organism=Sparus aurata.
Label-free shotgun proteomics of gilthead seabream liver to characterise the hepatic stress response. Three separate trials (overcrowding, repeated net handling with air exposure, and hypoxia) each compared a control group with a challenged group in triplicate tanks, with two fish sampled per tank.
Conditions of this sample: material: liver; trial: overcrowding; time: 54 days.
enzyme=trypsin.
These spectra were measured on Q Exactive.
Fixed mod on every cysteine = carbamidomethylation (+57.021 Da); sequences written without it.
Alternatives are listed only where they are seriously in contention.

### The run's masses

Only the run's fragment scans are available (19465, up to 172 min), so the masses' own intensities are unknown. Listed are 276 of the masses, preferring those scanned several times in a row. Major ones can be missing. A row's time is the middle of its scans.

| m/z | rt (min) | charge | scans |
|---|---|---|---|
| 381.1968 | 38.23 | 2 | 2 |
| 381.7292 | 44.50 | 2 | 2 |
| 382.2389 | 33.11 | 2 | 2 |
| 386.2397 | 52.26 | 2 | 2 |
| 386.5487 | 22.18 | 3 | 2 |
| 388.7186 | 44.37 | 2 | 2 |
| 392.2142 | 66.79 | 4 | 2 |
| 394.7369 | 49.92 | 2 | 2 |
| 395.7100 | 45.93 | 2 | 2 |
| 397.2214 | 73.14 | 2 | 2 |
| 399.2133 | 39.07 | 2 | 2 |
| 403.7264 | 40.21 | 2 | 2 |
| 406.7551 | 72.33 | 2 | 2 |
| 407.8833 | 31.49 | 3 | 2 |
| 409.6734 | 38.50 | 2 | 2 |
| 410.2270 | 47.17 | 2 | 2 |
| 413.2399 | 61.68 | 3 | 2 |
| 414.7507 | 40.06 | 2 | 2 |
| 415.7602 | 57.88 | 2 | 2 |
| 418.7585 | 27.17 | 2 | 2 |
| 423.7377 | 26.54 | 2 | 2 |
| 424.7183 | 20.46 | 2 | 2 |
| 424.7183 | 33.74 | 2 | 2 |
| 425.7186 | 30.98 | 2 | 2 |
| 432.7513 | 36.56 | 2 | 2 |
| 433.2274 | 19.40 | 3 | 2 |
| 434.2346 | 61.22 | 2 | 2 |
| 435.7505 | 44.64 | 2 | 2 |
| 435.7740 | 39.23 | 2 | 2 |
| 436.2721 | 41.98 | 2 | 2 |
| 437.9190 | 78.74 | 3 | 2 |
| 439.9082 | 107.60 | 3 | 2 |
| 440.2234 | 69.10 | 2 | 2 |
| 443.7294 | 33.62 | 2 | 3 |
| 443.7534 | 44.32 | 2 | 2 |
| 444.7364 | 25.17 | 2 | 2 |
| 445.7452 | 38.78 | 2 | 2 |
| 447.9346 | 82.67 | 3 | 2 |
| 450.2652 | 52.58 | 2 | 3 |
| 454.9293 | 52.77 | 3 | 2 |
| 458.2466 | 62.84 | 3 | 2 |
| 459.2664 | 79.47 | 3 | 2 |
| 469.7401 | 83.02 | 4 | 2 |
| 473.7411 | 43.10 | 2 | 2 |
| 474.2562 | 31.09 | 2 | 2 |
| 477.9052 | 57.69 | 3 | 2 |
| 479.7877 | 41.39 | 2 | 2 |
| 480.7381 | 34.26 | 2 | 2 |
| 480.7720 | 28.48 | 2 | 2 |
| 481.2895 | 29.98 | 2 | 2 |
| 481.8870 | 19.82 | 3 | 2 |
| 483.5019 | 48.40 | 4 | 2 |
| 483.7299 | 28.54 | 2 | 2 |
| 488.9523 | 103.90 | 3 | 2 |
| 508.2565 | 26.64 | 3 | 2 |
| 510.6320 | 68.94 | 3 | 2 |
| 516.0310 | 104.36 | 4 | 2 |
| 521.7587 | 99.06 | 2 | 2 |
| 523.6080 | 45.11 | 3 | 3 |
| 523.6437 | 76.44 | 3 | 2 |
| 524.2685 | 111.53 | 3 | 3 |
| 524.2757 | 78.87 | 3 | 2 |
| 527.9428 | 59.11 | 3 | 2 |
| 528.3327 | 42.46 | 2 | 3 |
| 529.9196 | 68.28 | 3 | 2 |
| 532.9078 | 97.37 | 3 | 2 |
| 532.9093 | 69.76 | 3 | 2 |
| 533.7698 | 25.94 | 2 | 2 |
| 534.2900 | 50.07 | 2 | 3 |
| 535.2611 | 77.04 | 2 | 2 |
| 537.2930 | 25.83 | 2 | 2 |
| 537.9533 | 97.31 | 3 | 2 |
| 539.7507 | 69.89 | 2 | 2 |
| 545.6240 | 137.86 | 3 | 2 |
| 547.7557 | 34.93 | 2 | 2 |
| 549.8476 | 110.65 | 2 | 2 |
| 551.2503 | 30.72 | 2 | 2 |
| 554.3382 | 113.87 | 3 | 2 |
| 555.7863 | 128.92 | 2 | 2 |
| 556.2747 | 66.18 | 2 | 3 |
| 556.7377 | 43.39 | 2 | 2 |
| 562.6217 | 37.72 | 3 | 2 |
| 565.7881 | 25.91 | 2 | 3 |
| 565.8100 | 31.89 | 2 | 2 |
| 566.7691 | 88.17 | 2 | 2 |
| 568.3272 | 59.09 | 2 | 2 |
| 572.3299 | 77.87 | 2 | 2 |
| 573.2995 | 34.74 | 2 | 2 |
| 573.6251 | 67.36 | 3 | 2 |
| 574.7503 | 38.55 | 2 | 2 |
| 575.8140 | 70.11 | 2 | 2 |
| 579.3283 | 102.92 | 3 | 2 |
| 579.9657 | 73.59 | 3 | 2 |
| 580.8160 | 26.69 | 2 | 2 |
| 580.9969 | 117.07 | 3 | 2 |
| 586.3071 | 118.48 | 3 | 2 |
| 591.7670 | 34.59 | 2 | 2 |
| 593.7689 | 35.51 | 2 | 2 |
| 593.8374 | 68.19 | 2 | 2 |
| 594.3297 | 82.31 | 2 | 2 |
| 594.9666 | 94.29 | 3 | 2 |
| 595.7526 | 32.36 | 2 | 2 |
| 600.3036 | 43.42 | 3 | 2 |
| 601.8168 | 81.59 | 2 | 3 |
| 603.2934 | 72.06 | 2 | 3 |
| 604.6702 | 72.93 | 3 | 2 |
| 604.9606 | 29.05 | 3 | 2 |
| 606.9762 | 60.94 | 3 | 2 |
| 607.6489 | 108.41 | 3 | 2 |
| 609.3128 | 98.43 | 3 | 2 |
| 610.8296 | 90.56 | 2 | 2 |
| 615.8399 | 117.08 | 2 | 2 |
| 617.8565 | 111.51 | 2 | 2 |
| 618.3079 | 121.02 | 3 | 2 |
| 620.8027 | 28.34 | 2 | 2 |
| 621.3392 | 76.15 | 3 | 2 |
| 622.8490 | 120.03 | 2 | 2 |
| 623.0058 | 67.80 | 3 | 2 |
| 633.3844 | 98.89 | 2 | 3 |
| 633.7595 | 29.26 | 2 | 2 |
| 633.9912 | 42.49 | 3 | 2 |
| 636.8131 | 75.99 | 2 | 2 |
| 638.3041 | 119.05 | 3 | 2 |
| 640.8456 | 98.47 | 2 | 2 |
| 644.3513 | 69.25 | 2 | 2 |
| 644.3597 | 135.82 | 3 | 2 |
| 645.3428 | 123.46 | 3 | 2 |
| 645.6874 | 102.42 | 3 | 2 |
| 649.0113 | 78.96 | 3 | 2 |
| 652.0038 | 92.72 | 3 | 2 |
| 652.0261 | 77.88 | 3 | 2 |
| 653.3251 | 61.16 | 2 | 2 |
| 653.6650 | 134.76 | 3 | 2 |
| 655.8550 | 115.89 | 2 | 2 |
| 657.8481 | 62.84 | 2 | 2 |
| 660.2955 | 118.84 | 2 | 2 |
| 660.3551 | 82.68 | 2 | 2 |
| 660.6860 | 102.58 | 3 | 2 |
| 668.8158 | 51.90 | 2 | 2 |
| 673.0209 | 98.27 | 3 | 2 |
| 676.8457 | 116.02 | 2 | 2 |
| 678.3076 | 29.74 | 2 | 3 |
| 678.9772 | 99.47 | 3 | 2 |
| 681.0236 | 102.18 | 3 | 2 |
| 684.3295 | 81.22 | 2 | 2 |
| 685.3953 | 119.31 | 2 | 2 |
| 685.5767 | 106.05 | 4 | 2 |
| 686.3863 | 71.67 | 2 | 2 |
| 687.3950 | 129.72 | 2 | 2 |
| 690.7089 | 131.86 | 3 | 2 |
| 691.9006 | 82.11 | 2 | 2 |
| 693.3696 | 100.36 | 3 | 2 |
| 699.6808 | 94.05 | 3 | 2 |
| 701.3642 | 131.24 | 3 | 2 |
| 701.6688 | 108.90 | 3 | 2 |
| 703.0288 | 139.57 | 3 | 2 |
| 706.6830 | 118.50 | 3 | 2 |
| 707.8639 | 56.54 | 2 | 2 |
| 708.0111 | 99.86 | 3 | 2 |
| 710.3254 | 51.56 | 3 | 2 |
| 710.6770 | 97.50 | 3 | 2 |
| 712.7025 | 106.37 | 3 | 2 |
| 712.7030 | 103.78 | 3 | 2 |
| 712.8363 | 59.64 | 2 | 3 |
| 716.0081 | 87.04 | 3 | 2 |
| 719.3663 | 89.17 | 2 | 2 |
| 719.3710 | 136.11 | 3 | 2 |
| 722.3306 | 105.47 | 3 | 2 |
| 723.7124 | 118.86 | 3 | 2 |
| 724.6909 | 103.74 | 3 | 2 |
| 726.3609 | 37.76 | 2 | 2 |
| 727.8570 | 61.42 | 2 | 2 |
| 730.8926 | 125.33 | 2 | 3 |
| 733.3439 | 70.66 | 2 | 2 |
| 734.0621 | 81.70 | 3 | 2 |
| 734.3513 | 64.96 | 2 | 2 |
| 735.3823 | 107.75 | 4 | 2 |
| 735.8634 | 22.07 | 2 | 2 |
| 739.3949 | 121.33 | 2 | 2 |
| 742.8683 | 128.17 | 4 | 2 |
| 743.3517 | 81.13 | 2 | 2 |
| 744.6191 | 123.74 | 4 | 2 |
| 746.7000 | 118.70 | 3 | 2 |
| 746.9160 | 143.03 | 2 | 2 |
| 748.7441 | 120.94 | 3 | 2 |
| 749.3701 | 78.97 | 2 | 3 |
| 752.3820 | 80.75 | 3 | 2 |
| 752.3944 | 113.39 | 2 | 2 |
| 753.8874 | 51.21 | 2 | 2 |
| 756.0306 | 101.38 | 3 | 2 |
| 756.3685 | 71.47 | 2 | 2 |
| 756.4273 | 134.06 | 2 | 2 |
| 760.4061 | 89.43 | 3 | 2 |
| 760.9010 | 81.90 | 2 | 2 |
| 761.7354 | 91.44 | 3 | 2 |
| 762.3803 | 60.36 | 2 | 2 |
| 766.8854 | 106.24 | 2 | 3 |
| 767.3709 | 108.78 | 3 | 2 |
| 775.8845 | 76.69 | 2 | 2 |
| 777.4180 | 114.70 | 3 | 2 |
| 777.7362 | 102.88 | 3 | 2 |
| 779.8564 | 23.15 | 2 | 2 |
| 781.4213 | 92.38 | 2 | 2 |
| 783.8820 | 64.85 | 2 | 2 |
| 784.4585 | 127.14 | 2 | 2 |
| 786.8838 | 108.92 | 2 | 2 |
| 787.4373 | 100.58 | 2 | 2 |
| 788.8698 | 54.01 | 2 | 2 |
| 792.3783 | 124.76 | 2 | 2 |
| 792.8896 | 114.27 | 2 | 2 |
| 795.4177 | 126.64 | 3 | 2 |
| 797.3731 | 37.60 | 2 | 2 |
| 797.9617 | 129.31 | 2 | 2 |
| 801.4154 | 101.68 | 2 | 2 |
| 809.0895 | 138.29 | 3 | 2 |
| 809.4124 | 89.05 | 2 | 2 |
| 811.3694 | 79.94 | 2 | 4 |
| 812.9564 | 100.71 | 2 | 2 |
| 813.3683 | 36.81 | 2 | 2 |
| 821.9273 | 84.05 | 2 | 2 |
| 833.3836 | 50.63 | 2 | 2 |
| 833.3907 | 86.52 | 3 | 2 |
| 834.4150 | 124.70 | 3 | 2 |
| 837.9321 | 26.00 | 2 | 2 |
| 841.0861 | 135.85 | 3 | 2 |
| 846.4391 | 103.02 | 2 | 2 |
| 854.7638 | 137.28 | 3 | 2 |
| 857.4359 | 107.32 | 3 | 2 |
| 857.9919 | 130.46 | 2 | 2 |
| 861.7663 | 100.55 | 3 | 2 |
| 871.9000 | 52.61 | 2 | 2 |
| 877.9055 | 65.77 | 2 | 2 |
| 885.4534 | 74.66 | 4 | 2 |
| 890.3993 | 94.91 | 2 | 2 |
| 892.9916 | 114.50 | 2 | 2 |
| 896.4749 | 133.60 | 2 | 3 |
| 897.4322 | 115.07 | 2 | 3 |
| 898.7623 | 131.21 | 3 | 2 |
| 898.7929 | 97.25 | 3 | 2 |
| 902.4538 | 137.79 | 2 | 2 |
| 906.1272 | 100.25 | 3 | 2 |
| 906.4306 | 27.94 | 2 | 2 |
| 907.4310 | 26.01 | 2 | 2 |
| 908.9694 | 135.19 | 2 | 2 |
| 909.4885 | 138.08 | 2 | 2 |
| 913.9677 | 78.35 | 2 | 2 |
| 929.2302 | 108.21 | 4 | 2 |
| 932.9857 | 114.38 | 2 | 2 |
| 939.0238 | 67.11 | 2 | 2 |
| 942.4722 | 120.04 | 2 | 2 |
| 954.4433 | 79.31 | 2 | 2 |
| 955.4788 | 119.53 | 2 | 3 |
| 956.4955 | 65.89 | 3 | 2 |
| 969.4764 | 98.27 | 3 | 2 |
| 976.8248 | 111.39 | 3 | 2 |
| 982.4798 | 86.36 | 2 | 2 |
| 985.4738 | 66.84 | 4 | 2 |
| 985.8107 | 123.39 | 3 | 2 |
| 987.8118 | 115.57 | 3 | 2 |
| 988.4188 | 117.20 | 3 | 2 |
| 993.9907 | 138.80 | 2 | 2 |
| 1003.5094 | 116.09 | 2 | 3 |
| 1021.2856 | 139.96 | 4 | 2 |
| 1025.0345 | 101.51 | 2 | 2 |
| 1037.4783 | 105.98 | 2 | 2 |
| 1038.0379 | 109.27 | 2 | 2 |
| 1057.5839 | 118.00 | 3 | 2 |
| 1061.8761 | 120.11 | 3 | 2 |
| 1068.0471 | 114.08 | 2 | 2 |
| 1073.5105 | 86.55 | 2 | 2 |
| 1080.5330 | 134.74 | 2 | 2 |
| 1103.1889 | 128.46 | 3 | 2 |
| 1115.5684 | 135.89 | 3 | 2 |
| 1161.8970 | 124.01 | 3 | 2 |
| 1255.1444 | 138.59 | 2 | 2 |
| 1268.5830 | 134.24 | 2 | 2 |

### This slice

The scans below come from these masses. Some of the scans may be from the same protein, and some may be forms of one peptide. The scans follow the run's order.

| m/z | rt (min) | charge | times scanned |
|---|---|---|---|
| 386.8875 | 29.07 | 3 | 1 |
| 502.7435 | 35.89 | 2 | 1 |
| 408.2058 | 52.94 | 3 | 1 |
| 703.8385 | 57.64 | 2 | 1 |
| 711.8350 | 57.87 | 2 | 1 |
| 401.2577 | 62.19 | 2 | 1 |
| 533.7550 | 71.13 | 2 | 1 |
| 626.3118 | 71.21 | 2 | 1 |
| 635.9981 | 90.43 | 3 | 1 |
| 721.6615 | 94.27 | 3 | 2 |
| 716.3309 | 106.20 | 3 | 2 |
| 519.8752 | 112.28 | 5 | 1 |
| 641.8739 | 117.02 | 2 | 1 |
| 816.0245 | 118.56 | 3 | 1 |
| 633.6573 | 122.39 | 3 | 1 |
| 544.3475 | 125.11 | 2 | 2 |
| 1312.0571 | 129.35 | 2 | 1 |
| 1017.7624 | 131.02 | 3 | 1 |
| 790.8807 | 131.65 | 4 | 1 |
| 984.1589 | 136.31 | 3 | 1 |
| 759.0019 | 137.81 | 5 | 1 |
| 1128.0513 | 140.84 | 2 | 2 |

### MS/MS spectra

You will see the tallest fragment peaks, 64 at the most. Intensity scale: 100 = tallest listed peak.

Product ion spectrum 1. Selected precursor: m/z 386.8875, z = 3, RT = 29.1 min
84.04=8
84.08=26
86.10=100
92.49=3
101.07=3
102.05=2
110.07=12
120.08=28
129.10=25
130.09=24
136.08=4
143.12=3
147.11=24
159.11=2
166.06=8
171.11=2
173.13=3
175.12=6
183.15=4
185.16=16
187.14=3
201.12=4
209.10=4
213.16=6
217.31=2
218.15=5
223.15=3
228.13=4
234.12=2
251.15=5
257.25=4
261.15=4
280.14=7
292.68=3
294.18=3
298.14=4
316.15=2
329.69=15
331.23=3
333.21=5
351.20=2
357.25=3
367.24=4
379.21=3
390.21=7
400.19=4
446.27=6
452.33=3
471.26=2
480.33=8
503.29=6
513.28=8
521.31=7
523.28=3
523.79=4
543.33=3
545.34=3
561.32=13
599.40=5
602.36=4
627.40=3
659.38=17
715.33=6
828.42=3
Peptide call: IARGDVTDLAK (near certain)
Protein: Si:ch211-153b23.5 (si:ch211-153b23.5, A0A671W9C1)
Peaks accounted for:
mz,ion
147.11,y1
218.15,y2
331.23,y3
523.28,y10 2+
513.28,b5
828.42,b8
129.10,y1-H2O
130.09,y1-NH3
201.12,y2-NH3
298.14,int(DVT-H2O)
316.15,int(DVT)
400.19,int(ARGD)
84.08,immonium K-NH3
86.10,immonium L/I

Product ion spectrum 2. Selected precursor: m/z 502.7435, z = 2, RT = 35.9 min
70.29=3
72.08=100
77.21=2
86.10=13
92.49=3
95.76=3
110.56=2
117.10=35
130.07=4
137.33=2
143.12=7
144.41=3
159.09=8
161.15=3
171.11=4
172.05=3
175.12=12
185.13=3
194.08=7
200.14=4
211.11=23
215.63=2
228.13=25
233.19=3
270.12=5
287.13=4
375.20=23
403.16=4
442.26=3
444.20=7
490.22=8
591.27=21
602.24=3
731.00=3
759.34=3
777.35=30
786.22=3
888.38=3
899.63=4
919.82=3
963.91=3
Peptide call: VQWTDAER (near certain)
Protein: Ba1 globin, like (HBE1, A0A671UR14)
Peaks accounted for:
mz,ion
175.12,y1
375.20,y3
490.22,y4
591.27,y5
777.35,y6
228.13,b2
287.13,y2-NH3
759.34,y6-H2O
888.38,y7-NH3
444.20,y7-H2O 2+
211.11,b2-NH3
200.14,a2
403.16,int(WTD)
72.08,immonium V
159.09,immonium W

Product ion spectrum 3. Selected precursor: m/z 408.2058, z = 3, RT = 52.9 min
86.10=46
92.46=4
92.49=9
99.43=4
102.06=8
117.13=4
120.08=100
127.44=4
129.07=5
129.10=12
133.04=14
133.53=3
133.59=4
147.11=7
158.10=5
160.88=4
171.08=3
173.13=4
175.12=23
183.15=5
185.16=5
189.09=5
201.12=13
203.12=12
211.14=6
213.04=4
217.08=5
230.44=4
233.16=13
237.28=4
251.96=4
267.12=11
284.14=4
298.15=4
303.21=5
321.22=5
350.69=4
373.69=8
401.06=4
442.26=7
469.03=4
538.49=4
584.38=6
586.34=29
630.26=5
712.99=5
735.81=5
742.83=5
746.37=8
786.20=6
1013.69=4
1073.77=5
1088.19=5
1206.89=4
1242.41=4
Peptide call: FLSECPWKR (very likely)
Protein: Pyruvate carboxylase (PC, A0A671YZ76)
Peaks accounted for:
mz,ion
175.12,y1
303.21,y2
586.34,y4
746.37,y5
373.69,y5 2+
233.16,a2
173.13,int(LS-CO)
189.09,int(SE-CO)
201.12,int(LS)
217.08,int(SE)
284.14,int(PW)
86.10,immonium L/I
102.06,immonium E
120.08,immonium F
133.04,immonium C(cam)

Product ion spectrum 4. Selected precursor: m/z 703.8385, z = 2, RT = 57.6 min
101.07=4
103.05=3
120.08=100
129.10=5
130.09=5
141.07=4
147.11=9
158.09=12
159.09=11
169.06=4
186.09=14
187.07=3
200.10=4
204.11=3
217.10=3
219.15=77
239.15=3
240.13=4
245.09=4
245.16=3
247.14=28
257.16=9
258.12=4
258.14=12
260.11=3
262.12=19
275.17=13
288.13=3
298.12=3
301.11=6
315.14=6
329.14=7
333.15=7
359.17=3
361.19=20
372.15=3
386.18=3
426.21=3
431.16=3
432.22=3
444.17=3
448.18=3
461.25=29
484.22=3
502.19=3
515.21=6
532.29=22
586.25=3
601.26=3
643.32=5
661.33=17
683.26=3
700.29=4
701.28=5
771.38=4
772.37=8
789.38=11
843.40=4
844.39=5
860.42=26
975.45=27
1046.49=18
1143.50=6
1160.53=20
Peptide call: VFNADAQEAWQK (near certain)
Protein: Ba1 globin, like (HBE1, A0A671UR14)
Peaks accounted for:
mz,ion
147.11,y1
275.17,y2
461.25,y3
532.29,y4
661.33,y5
789.38,y6
860.42,y7
975.45,y8
1046.49,y9
1160.53,y10
247.14,b2
361.19,b3
432.22,b4
129.10,y1-H2O
130.09,y1-NH3
257.16,y2-H2O
258.14,y2-NH3
643.32,y5-H2O
771.38,y6-H2O
772.37,y6-NH3
843.40,y7-NH3
1143.50,y10-NH3
601.26,b6-NH3
219.15,a2
158.09,int(NA-CO)
186.09,int(NA)
187.07,int(AD)
200.10,int(AQ)
258.12,int(AW)
262.12,int(FN)
301.11,int(NAD)
315.14,int(WQ)
329.14,int(AQE)
333.15,int(FNA)
372.15,int(NADA)
386.18,int(AWQ)
444.17,int(DAQE)
448.18,int(FNAD)
101.07,immonium Q
120.08,immonium F
159.09,immonium W

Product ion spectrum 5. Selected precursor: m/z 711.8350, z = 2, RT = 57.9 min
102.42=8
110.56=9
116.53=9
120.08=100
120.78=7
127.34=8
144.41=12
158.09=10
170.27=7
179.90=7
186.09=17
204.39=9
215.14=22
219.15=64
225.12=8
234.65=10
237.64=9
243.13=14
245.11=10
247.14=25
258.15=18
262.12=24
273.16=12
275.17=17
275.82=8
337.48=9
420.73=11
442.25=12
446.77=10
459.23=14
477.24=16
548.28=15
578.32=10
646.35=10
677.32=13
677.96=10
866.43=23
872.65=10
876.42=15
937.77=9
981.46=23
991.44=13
Relative to scan 4, the neutral mass is about 15.99 Da heavier. The peaks in common include that scan's b2 and y2. Shifted by that mass: that scan's y3 to 477.24, y4 to 548.28, y5 to 677.32, y7 to 876.42, y8 to 991.44.
Peptide call: VFNADAQEAW[Oxidation]QK (very likely)
Protein: Ba1 globin, like (HBE1, A0A671UR14)
Peaks accounted for:
mz,ion
275.17,y2
477.24,y3
548.28,y4
677.32,y5
876.42,y7
991.44,y8
247.14,b2
258.15,y2-NH3
459.23,y3-H2O
219.15,a2
158.09,int(NA-CO)
186.09,int(NA)
262.12,int(FN)
120.08,immonium F

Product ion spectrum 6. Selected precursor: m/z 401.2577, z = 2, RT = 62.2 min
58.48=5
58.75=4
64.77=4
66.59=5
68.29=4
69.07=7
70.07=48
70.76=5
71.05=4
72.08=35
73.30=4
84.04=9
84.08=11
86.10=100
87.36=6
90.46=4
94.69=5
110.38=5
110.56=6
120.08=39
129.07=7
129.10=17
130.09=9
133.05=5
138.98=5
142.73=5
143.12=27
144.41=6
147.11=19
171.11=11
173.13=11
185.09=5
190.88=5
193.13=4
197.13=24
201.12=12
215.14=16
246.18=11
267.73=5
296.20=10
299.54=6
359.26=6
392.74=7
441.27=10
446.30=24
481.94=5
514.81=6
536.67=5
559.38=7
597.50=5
Peptide call: EIISLVK (near certain)
Protein: VIT domain-containing protein (LOC115566878, A0A671W195)
Peaks accounted for:
mz,ion
147.11,y1
246.18,y2
359.26,y3
446.30,y4
559.38,y5
129.10,y1-H2O
130.09,y1-NH3
215.14,a2
392.74,p-NH3 2+
72.08,immonium V
84.04,immonium E-H2O
84.08,immonium K-NH3
86.10,immonium L/I

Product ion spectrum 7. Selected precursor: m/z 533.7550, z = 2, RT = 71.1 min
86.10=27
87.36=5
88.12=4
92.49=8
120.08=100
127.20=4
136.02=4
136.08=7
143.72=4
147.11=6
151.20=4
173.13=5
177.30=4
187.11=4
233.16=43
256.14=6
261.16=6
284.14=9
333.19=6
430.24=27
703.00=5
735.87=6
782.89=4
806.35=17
Peptide call: FLSECPWK (near certain)
Protein: Pyruvate carboxylase (PC, A0A671YZ76)
Peaks accounted for:
mz,ion
147.11,y1
333.19,y2
430.24,y3
806.35,y6
261.16,b2
233.16,a2
256.14,int(PW-CO)
284.14,int(PW)
86.10,immonium L/I
120.08,immonium F

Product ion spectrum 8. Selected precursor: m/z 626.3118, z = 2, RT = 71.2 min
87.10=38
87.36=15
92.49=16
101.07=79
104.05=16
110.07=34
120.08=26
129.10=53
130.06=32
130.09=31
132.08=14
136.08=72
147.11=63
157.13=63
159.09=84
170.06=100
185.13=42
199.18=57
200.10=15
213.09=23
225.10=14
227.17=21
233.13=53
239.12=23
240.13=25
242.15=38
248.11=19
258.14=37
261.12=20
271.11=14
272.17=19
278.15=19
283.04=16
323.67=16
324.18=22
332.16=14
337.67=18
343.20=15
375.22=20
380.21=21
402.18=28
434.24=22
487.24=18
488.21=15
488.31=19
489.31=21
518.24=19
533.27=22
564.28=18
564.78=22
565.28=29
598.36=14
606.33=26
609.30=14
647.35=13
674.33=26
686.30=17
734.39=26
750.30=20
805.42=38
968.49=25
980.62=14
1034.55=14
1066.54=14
Peptide call: WPYAQTAGVMK (near certain)
Protein: Si:ch211-153b23.5 (si:ch211-153b23.5, A0A671W9C1)
Peaks accounted for:
mz,ion
147.11,y1
278.15,y2
434.24,y4
606.33,y6
734.39,y7
805.42,y8
968.49,y9
533.27,y10 2+
518.24,b4
129.10,y1-H2O
130.09,y1-NH3
332.16,int(PYA)
101.07,immonium Q
104.05,immonium M
136.08,immonium Y
159.09,immonium W

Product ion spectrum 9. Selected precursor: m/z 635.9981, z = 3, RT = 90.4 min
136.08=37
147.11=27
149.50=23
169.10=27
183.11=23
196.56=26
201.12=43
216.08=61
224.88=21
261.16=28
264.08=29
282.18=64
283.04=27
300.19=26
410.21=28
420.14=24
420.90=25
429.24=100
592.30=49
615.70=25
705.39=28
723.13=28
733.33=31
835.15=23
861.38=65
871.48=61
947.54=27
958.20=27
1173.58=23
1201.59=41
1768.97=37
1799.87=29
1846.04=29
Peptide call: ARDDFQQVIQLYPANK (very likely)
Protein: peptidylprolyl isomerase (FKBP4, A0A671VNT5)
Peaks accounted for:
mz,ion
147.11,y1
261.16,y2
429.24,y4
592.30,y5
705.39,y6
733.33,b6
861.38,b7
1201.59,b10
136.08,immonium Y

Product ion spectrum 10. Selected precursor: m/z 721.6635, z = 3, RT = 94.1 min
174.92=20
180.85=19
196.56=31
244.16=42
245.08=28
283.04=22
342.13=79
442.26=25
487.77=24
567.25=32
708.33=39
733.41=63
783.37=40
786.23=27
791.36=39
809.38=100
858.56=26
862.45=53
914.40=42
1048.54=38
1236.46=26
Peptide call: AAHGEEITPEDVMSAAM[Oxidation]YPK (very likely)
Protein: Pyruvate carboxylase (PC, A0A671YZ76)
Peaks accounted for:
mz,ion
244.16,y2
783.37,y7
914.40,y8
708.33,b7
809.38,b8
791.36,b8-H2O
342.13,int(PED)

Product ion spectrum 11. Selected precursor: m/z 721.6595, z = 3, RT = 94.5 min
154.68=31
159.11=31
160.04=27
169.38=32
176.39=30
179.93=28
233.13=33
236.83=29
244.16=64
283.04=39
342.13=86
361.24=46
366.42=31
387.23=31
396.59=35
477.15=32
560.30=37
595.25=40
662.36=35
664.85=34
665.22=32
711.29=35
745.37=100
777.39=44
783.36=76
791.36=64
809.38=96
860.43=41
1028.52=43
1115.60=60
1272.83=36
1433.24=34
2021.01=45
Same precursor as scan 10 and at about the same time. Shared peaks include that scan's b8, y2 and y7.
Peptide call: AAHGEEITPEDVMSAAM[Oxidation]YPK (toss-up)
Protein: Pyruvate carboxylase (PC, A0A671YZ76), if the peptide is right
Peaks accounted for:
mz,ion
244.16,y2
783.36,y7
595.25,b6
809.38,b8
791.36,b8-H2O
342.13,int(PED)

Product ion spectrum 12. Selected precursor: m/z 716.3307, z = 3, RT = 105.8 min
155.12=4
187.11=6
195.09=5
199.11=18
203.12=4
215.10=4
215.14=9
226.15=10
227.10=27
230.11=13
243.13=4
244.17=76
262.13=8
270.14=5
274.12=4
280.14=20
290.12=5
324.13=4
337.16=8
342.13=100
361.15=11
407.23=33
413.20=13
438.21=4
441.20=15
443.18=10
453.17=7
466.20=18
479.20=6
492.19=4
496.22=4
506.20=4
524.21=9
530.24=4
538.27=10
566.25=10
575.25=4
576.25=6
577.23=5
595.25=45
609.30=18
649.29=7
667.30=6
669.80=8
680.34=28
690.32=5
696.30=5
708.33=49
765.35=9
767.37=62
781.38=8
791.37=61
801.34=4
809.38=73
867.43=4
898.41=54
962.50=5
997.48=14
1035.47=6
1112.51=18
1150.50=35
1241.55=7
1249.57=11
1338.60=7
Compared with scan 10, this peptide measures about 16.00 Da lighter. Recurring here: scan 10's b7, b8 and y2. Shifted by that mass: that scan's y7 to 767.37, y8 to 898.41.
Peptide call: AAHGEEITPEDVMSAAMYPK (near certain)
Protein: Pyruvate carboxylase (PC, A0A671YZ76)
Peaks accounted for:
mz,ion
244.17,y2
407.23,y3
538.27,y4
609.30,y5
680.34,y6
767.37,y7
898.41,y8
997.48,y9
1112.51,y10
1241.55,y11
1338.60,y12
669.80,y12 2+
280.14,b3
337.16,b4
466.20,b5
595.25,b6
708.33,b7
809.38,b8
1035.47,b10
1150.50,b11
1249.57,b12
226.15,y2-H2O
441.20,y8-NH3 2+
262.13,b3-H2O
577.23,b6-H2O
690.32,b7-H2O
791.37,b8-H2O
438.21,a5
781.38,a8
187.11,int(DV-CO)
195.09,int(HG)
199.11,int(TP)
215.10,int(DV)
215.14,int(IT)
227.10,int(PE)
230.11,int(SAA)
243.13,int(EI)
274.12,int(AAM)
290.12,int(MSA)
324.13,int(HGE)
342.13,int(PED)
361.15,int(MSAA)
443.18,int(TPED)
453.17,int(HGEE)

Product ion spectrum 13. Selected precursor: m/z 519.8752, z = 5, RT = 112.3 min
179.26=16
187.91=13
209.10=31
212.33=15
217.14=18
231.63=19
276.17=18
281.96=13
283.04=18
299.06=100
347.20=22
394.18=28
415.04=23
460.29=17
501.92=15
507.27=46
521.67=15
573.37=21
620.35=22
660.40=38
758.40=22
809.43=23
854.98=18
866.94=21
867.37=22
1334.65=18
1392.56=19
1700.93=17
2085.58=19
Peptide call: AHQGLLLMDTTFRDAHQSLLATR (very likely)
Protein: Pyruvate carboxylase (PC, A0A671YZ76)
Peaks accounted for:
mz,ion
276.17,y2
347.20,y3
460.29,y4
573.37,y5
660.40,y6
758.40,y13 2+
209.10,b2
394.18,b4
507.27,b5
620.35,b6

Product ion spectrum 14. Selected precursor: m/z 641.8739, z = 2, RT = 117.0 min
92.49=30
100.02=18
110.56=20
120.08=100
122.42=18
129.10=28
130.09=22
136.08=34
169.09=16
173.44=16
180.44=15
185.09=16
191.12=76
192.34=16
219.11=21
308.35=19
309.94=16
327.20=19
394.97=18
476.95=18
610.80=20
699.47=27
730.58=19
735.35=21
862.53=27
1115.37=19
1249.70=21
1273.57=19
Peptide call: AFTTYAAIAILK (very likely)
Protein: Microsomal glutathione S-transferase 1 (MGST1, A0A671VD98)
Peaks accounted for:
mz,ion
699.47,y7
862.53,y8
219.11,b2
129.10,y1-H2O
130.09,y1-NH3
191.12,a2
327.20,int(AAIA)
120.08,immonium F
136.08,immonium Y

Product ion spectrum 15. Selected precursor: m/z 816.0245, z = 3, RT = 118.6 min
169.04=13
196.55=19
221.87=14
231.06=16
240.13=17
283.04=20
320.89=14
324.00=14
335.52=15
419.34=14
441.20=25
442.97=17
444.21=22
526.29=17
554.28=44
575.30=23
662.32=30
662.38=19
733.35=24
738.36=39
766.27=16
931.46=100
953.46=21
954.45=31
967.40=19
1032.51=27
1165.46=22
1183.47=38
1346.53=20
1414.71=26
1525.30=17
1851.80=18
Peptide call: DDIEEDHLSEYFSQYGEIEK (very likely)
Protein: Heterogeneous nuclear ribonucleoprotein A0 (HNRNPA0, A0A671YDI5)
Peaks accounted for:
mz,ion
575.30,y5
738.36,y6
953.46,y8
231.06,b2
967.40,b8
1183.47,b10
1346.53,b11
1165.46,b10-H2O

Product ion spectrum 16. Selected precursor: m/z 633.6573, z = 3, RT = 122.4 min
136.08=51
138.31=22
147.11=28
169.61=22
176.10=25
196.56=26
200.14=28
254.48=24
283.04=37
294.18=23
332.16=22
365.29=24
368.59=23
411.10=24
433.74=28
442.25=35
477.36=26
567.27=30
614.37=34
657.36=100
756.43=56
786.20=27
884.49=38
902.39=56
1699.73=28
Peptide call: AKPTDEEMLQVYSLFK (very likely)
Protein: Acyl-CoA-binding protein (DBI, A0A671VIW1)
Peaks accounted for:
mz,ion
147.11,y1
294.18,y2
657.36,y5
756.43,y6
884.49,y7
567.27,y14 3+
200.14,b2
902.39,b8
433.74,y7-H2O 2+
136.08,immonium Y

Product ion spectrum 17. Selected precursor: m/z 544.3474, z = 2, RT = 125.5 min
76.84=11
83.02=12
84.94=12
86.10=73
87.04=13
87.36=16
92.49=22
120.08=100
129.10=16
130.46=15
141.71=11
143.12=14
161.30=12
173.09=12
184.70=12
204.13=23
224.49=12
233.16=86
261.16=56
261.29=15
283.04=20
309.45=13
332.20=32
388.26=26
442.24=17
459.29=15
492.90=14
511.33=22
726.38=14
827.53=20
Peptide call: FLAVVVAALGK (near certain)
Protein: Ba1 globin, like (HBE1, A0A671UR14)
Peaks accounted for:
mz,ion
204.13,y2
388.26,y4
459.29,y5
827.53,y9
261.16,b2
332.20,b3
129.10,y1-H2O
233.16,a2
86.10,immonium L/I
120.08,immonium F

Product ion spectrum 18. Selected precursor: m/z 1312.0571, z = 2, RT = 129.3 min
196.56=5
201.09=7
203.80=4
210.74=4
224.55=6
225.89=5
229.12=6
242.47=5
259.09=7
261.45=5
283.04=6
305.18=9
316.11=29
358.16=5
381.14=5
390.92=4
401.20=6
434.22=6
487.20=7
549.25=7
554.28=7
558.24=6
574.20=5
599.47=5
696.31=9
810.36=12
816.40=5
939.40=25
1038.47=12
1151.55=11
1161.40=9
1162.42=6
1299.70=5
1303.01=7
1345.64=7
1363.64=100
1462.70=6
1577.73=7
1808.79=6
Peptide call: AEDIEEEDDDVPDLVENFDEASK (near certain)
Protein: Transcription factor BTF3 (btf3l4, A0A671V1W6)
Peaks accounted for:
mz,ion
305.18,y3
434.22,y4
549.25,y5
696.31,y6
810.36,y7
939.40,y8
1038.47,y9
1151.55,y10
1363.64,y12
1462.70,y13
1577.73,y14
201.09,b2
316.11,b3
558.24,b5
1161.40,b10
1345.64,y12-H2O
229.12,int(DI)
259.09,int(EE)
358.16,int(EDI)
487.20,int(EDIE)
554.28,int(PDLVE)

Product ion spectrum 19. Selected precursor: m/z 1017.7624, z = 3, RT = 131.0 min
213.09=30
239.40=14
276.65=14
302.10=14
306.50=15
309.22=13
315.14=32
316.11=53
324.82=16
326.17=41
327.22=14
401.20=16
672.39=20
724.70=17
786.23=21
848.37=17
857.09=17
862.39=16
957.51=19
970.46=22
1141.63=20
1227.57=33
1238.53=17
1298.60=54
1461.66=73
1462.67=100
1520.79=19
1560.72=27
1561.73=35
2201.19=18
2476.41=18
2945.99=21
Relative to scan 18, this peptide measures about 428.17 Da heavier. The peaks in common include scan 18's b3. Moved by the same mass: that scan's y4 to 862.39 (y8 here), y7 to 1238.53 (y11 here).
Peptide call: AEDIEEEDDDVPDLVENFDEASKNEAN (toss-up)
Protein: Transcription factor BTF3 (btf3l4, A0A671V1W6), if the peptide is right
Peaks accounted for:
mz,ion
862.39,y8
1238.53,y11
316.11,b3
1561.73,y14-H2O

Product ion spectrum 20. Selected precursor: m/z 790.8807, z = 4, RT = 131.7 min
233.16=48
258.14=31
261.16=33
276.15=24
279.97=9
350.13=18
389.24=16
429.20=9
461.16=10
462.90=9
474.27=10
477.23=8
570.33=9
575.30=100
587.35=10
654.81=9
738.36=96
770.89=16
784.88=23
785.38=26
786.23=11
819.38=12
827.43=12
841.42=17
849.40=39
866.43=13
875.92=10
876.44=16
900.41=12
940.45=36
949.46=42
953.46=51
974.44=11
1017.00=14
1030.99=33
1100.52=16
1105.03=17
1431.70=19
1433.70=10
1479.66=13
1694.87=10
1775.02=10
Against scan 15, this peptide measures about 714.44 Da heavier. Recurring here: that scan's y5, y6 and y8.
Peptide call: IFVGGLKDDIEEDHLSEYFSQYGEIEK (near certain)
Protein: Heterogeneous nuclear ribonucleoprotein A0 (HNRNPA0, A0A671YDI5)
Peaks accounted for:
mz,ion
276.15,y2
389.24,y3
575.30,y5
738.36,y6
866.43,y7
953.46,y8
477.23,y8 2+
1100.52,y9
1479.66,y12
261.16,b2
474.27,b5
587.35,b6
1431.70,b13
784.88,b14 2+
841.42,b15 2+
949.46,b17 2+
1030.99,b18 2+
258.14,y2-H2O
849.40,y7-NH3
940.45,b17-H2O 2+
233.16,a2
350.13,int(YGE)
429.20,int(GEIE)
785.38,b14 2+ 13C

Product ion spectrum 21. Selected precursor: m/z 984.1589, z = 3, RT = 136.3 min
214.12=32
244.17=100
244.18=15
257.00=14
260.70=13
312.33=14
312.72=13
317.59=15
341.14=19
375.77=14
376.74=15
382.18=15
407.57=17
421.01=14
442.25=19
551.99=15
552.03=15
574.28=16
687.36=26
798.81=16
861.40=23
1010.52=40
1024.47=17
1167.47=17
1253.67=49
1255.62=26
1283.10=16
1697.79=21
Peptide call: NVFSFYLNRNPDTEPGGELLLGGTDPK (toss-up)
Protein: Cathepsin D (CTSDb, A0A024CHZ8), if the peptide is right
Peaks accounted for:
mz,ion
244.17,y2
574.28,y6
687.36,y7
1253.67,y13
214.12,b2
1255.62,b10
1697.79,b14
341.14,int(EPGG)
382.18,int(FSF)

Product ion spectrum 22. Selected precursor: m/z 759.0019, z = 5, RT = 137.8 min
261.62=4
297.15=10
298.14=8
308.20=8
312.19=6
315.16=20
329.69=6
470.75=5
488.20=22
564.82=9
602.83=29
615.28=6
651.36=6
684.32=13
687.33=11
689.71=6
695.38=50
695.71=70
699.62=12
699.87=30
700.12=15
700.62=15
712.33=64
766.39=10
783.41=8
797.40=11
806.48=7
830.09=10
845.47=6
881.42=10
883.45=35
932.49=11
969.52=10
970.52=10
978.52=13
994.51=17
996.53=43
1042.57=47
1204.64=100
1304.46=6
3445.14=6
Peptide call: AKPSSTDPVIPPITMGDPPIGFRDVLLRDGPEGFAK (toss-up)
Protein: Pyruvate carboxylase (PC, A0A671YZ76), if the peptide is right
Peaks accounted for:
mz,ion
651.36,y12 2+
1042.57,y19 2+
695.38,y19 3+
830.09,y23 3+
932.49,y26 3+
687.33,b7
883.45,b9
996.53,b10
699.87,y13-H2O 2+
978.52,b10-H2O
308.20,int(IPP)
312.19,int(PIT)
488.20,int(PSSTD)
615.28,int(PITMGD)
695.71,y19 3+ 13C

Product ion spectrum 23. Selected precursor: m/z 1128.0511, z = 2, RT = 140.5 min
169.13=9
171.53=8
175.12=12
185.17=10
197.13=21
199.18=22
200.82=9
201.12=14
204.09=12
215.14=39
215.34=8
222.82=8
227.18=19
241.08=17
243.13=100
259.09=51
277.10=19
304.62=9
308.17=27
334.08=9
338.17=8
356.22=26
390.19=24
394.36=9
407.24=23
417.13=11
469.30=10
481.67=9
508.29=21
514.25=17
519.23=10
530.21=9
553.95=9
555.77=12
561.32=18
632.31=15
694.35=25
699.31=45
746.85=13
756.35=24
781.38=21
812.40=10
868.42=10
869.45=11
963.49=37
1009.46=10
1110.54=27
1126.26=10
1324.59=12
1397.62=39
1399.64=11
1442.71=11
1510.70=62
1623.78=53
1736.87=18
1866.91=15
Peptide call: AVHVTADSSLEGDDLILEIEE (near certain)
Protein: Pyruvate carboxylase (PC, A0A671YZ76)
Peaks accounted for:
mz,ion
277.10,y2
390.19,y3
519.23,y4
632.31,y5
308.17,b3
407.24,b4
508.29,b5
694.35,b7
781.38,b8
868.42,b9
1110.54,b11
555.77,b11 2+
1397.62,b14
699.31,b14 2+
1510.70,b15
1623.78,b16
812.40,b16 2+
1736.87,b17
259.09,y2-H2O
561.32,b6-H2O
963.49,b10-H2O
746.85,b15-H2O 2+
199.18,int(LI-CO)
201.12,int(VT)
215.14,int(LE-CO)
227.18,int(LI)
243.13,int(LE)
356.22,int(ILE)
417.13,int(EGDD)
469.30,int(LILE)

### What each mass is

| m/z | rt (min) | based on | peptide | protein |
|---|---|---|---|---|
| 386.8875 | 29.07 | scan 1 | IARGDVTDLAK | si:ch211-153b23.5 |
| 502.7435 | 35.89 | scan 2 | VQWTDAER | HBE1 |
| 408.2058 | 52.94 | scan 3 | FLSECPWKR | Pyruvate carboxylase (A0A671YZ76) |
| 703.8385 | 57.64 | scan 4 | VFNADAQEAWQK | HBE1 |
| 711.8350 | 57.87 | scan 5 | VFNADAQEAW[Oxidation]QK | HBE1 |
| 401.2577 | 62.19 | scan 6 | EIISLVK | VIT domain-containing protein (A0A671W195) |
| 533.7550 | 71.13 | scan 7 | FLSECPWK | Pyruvate carboxylase (A0A671YZ76) |
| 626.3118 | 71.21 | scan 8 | WPYAQTAGVMK | si:ch211-153b23.5 |
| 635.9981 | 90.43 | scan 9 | ARDDFQQVIQLYPANK | FKBP4 |
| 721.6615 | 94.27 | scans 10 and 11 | AAHGEEITPEDVMSAAM[Oxidation]YPK | Pyruvate carboxylase (A0A671YZ76) |
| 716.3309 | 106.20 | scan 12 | AAHGEEITPEDVMSAAMYPK | Pyruvate carboxylase (A0A671YZ76) |
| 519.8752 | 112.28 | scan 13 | AHQGLLLMDTTFRDAHQSLLATR | Pyruvate carboxylase (A0A671YZ76) |
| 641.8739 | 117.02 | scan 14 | AFTTYAAIAILK | MGST1 |
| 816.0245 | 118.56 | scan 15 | DDIEEDHLSEYFSQYGEIEK | HNRNPA0 |
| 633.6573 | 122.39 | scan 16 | AKPTDEEMLQVYSLFK | DBI |
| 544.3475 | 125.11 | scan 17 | FLAVVVAALGK | HBE1 |
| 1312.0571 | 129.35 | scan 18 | AEDIEEEDDDVPDLVENFDEASK | btf3l4 |
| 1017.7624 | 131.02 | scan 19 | AEDIEEEDDDVPDLVENFDEASKNEAN (uncertain) | btf3l4, if the peptide is right |
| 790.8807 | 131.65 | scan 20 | IFVGGLKDDIEEDHLSEYFSQYGEIEK | HNRNPA0 |
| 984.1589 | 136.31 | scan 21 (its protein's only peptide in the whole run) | NVFSFYLNRNPDTEPGGELLLGGTDPK (uncertain) | CTSDb, if the peptide is right (rests on one peptide) |
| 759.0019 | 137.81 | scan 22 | AKPSSTDPVIPPITMGDPPIGFRDVLLRDGPEGFAK (uncertain) | Pyruvate carboxylase (A0A671YZ76), if the peptide is right |
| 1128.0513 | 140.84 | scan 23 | AVHVTADSSLEGDDLILEIEE | Pyruvate carboxylase (A0A671YZ76) |

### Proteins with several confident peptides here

- Scans 1 and 8: 2 peptides of Si:ch211-153b23.5 (si:ch211-153b23.5, A0A671W9C1). These scans cover residues 71-81 and 162-172 of its 224 residues.
- Scans 2, 4, 5 and 17: 3 peptides of Ba1 globin, like (HBE1, A0A671UR14). These scans cover residues 26-33 and 147-169 of its 172 residues.
- Scans 3, 7, 10, 12, 13 and 23: 5 peptides of Pyruvate carboxylase (PC, A0A671YZ76). These scans cover residues 566-588, 625-633, 1003-1022 and 1166-1186 of its 1186 residues. Scans 11 and 22 may belong here too.
- Scans 15 and 20: 2 peptides of Heterogeneous nuclear ribonucleoprotein A0 (HNRNPA0, A0A671YDI5). These scans cover residues 99-125 of its 194 residues.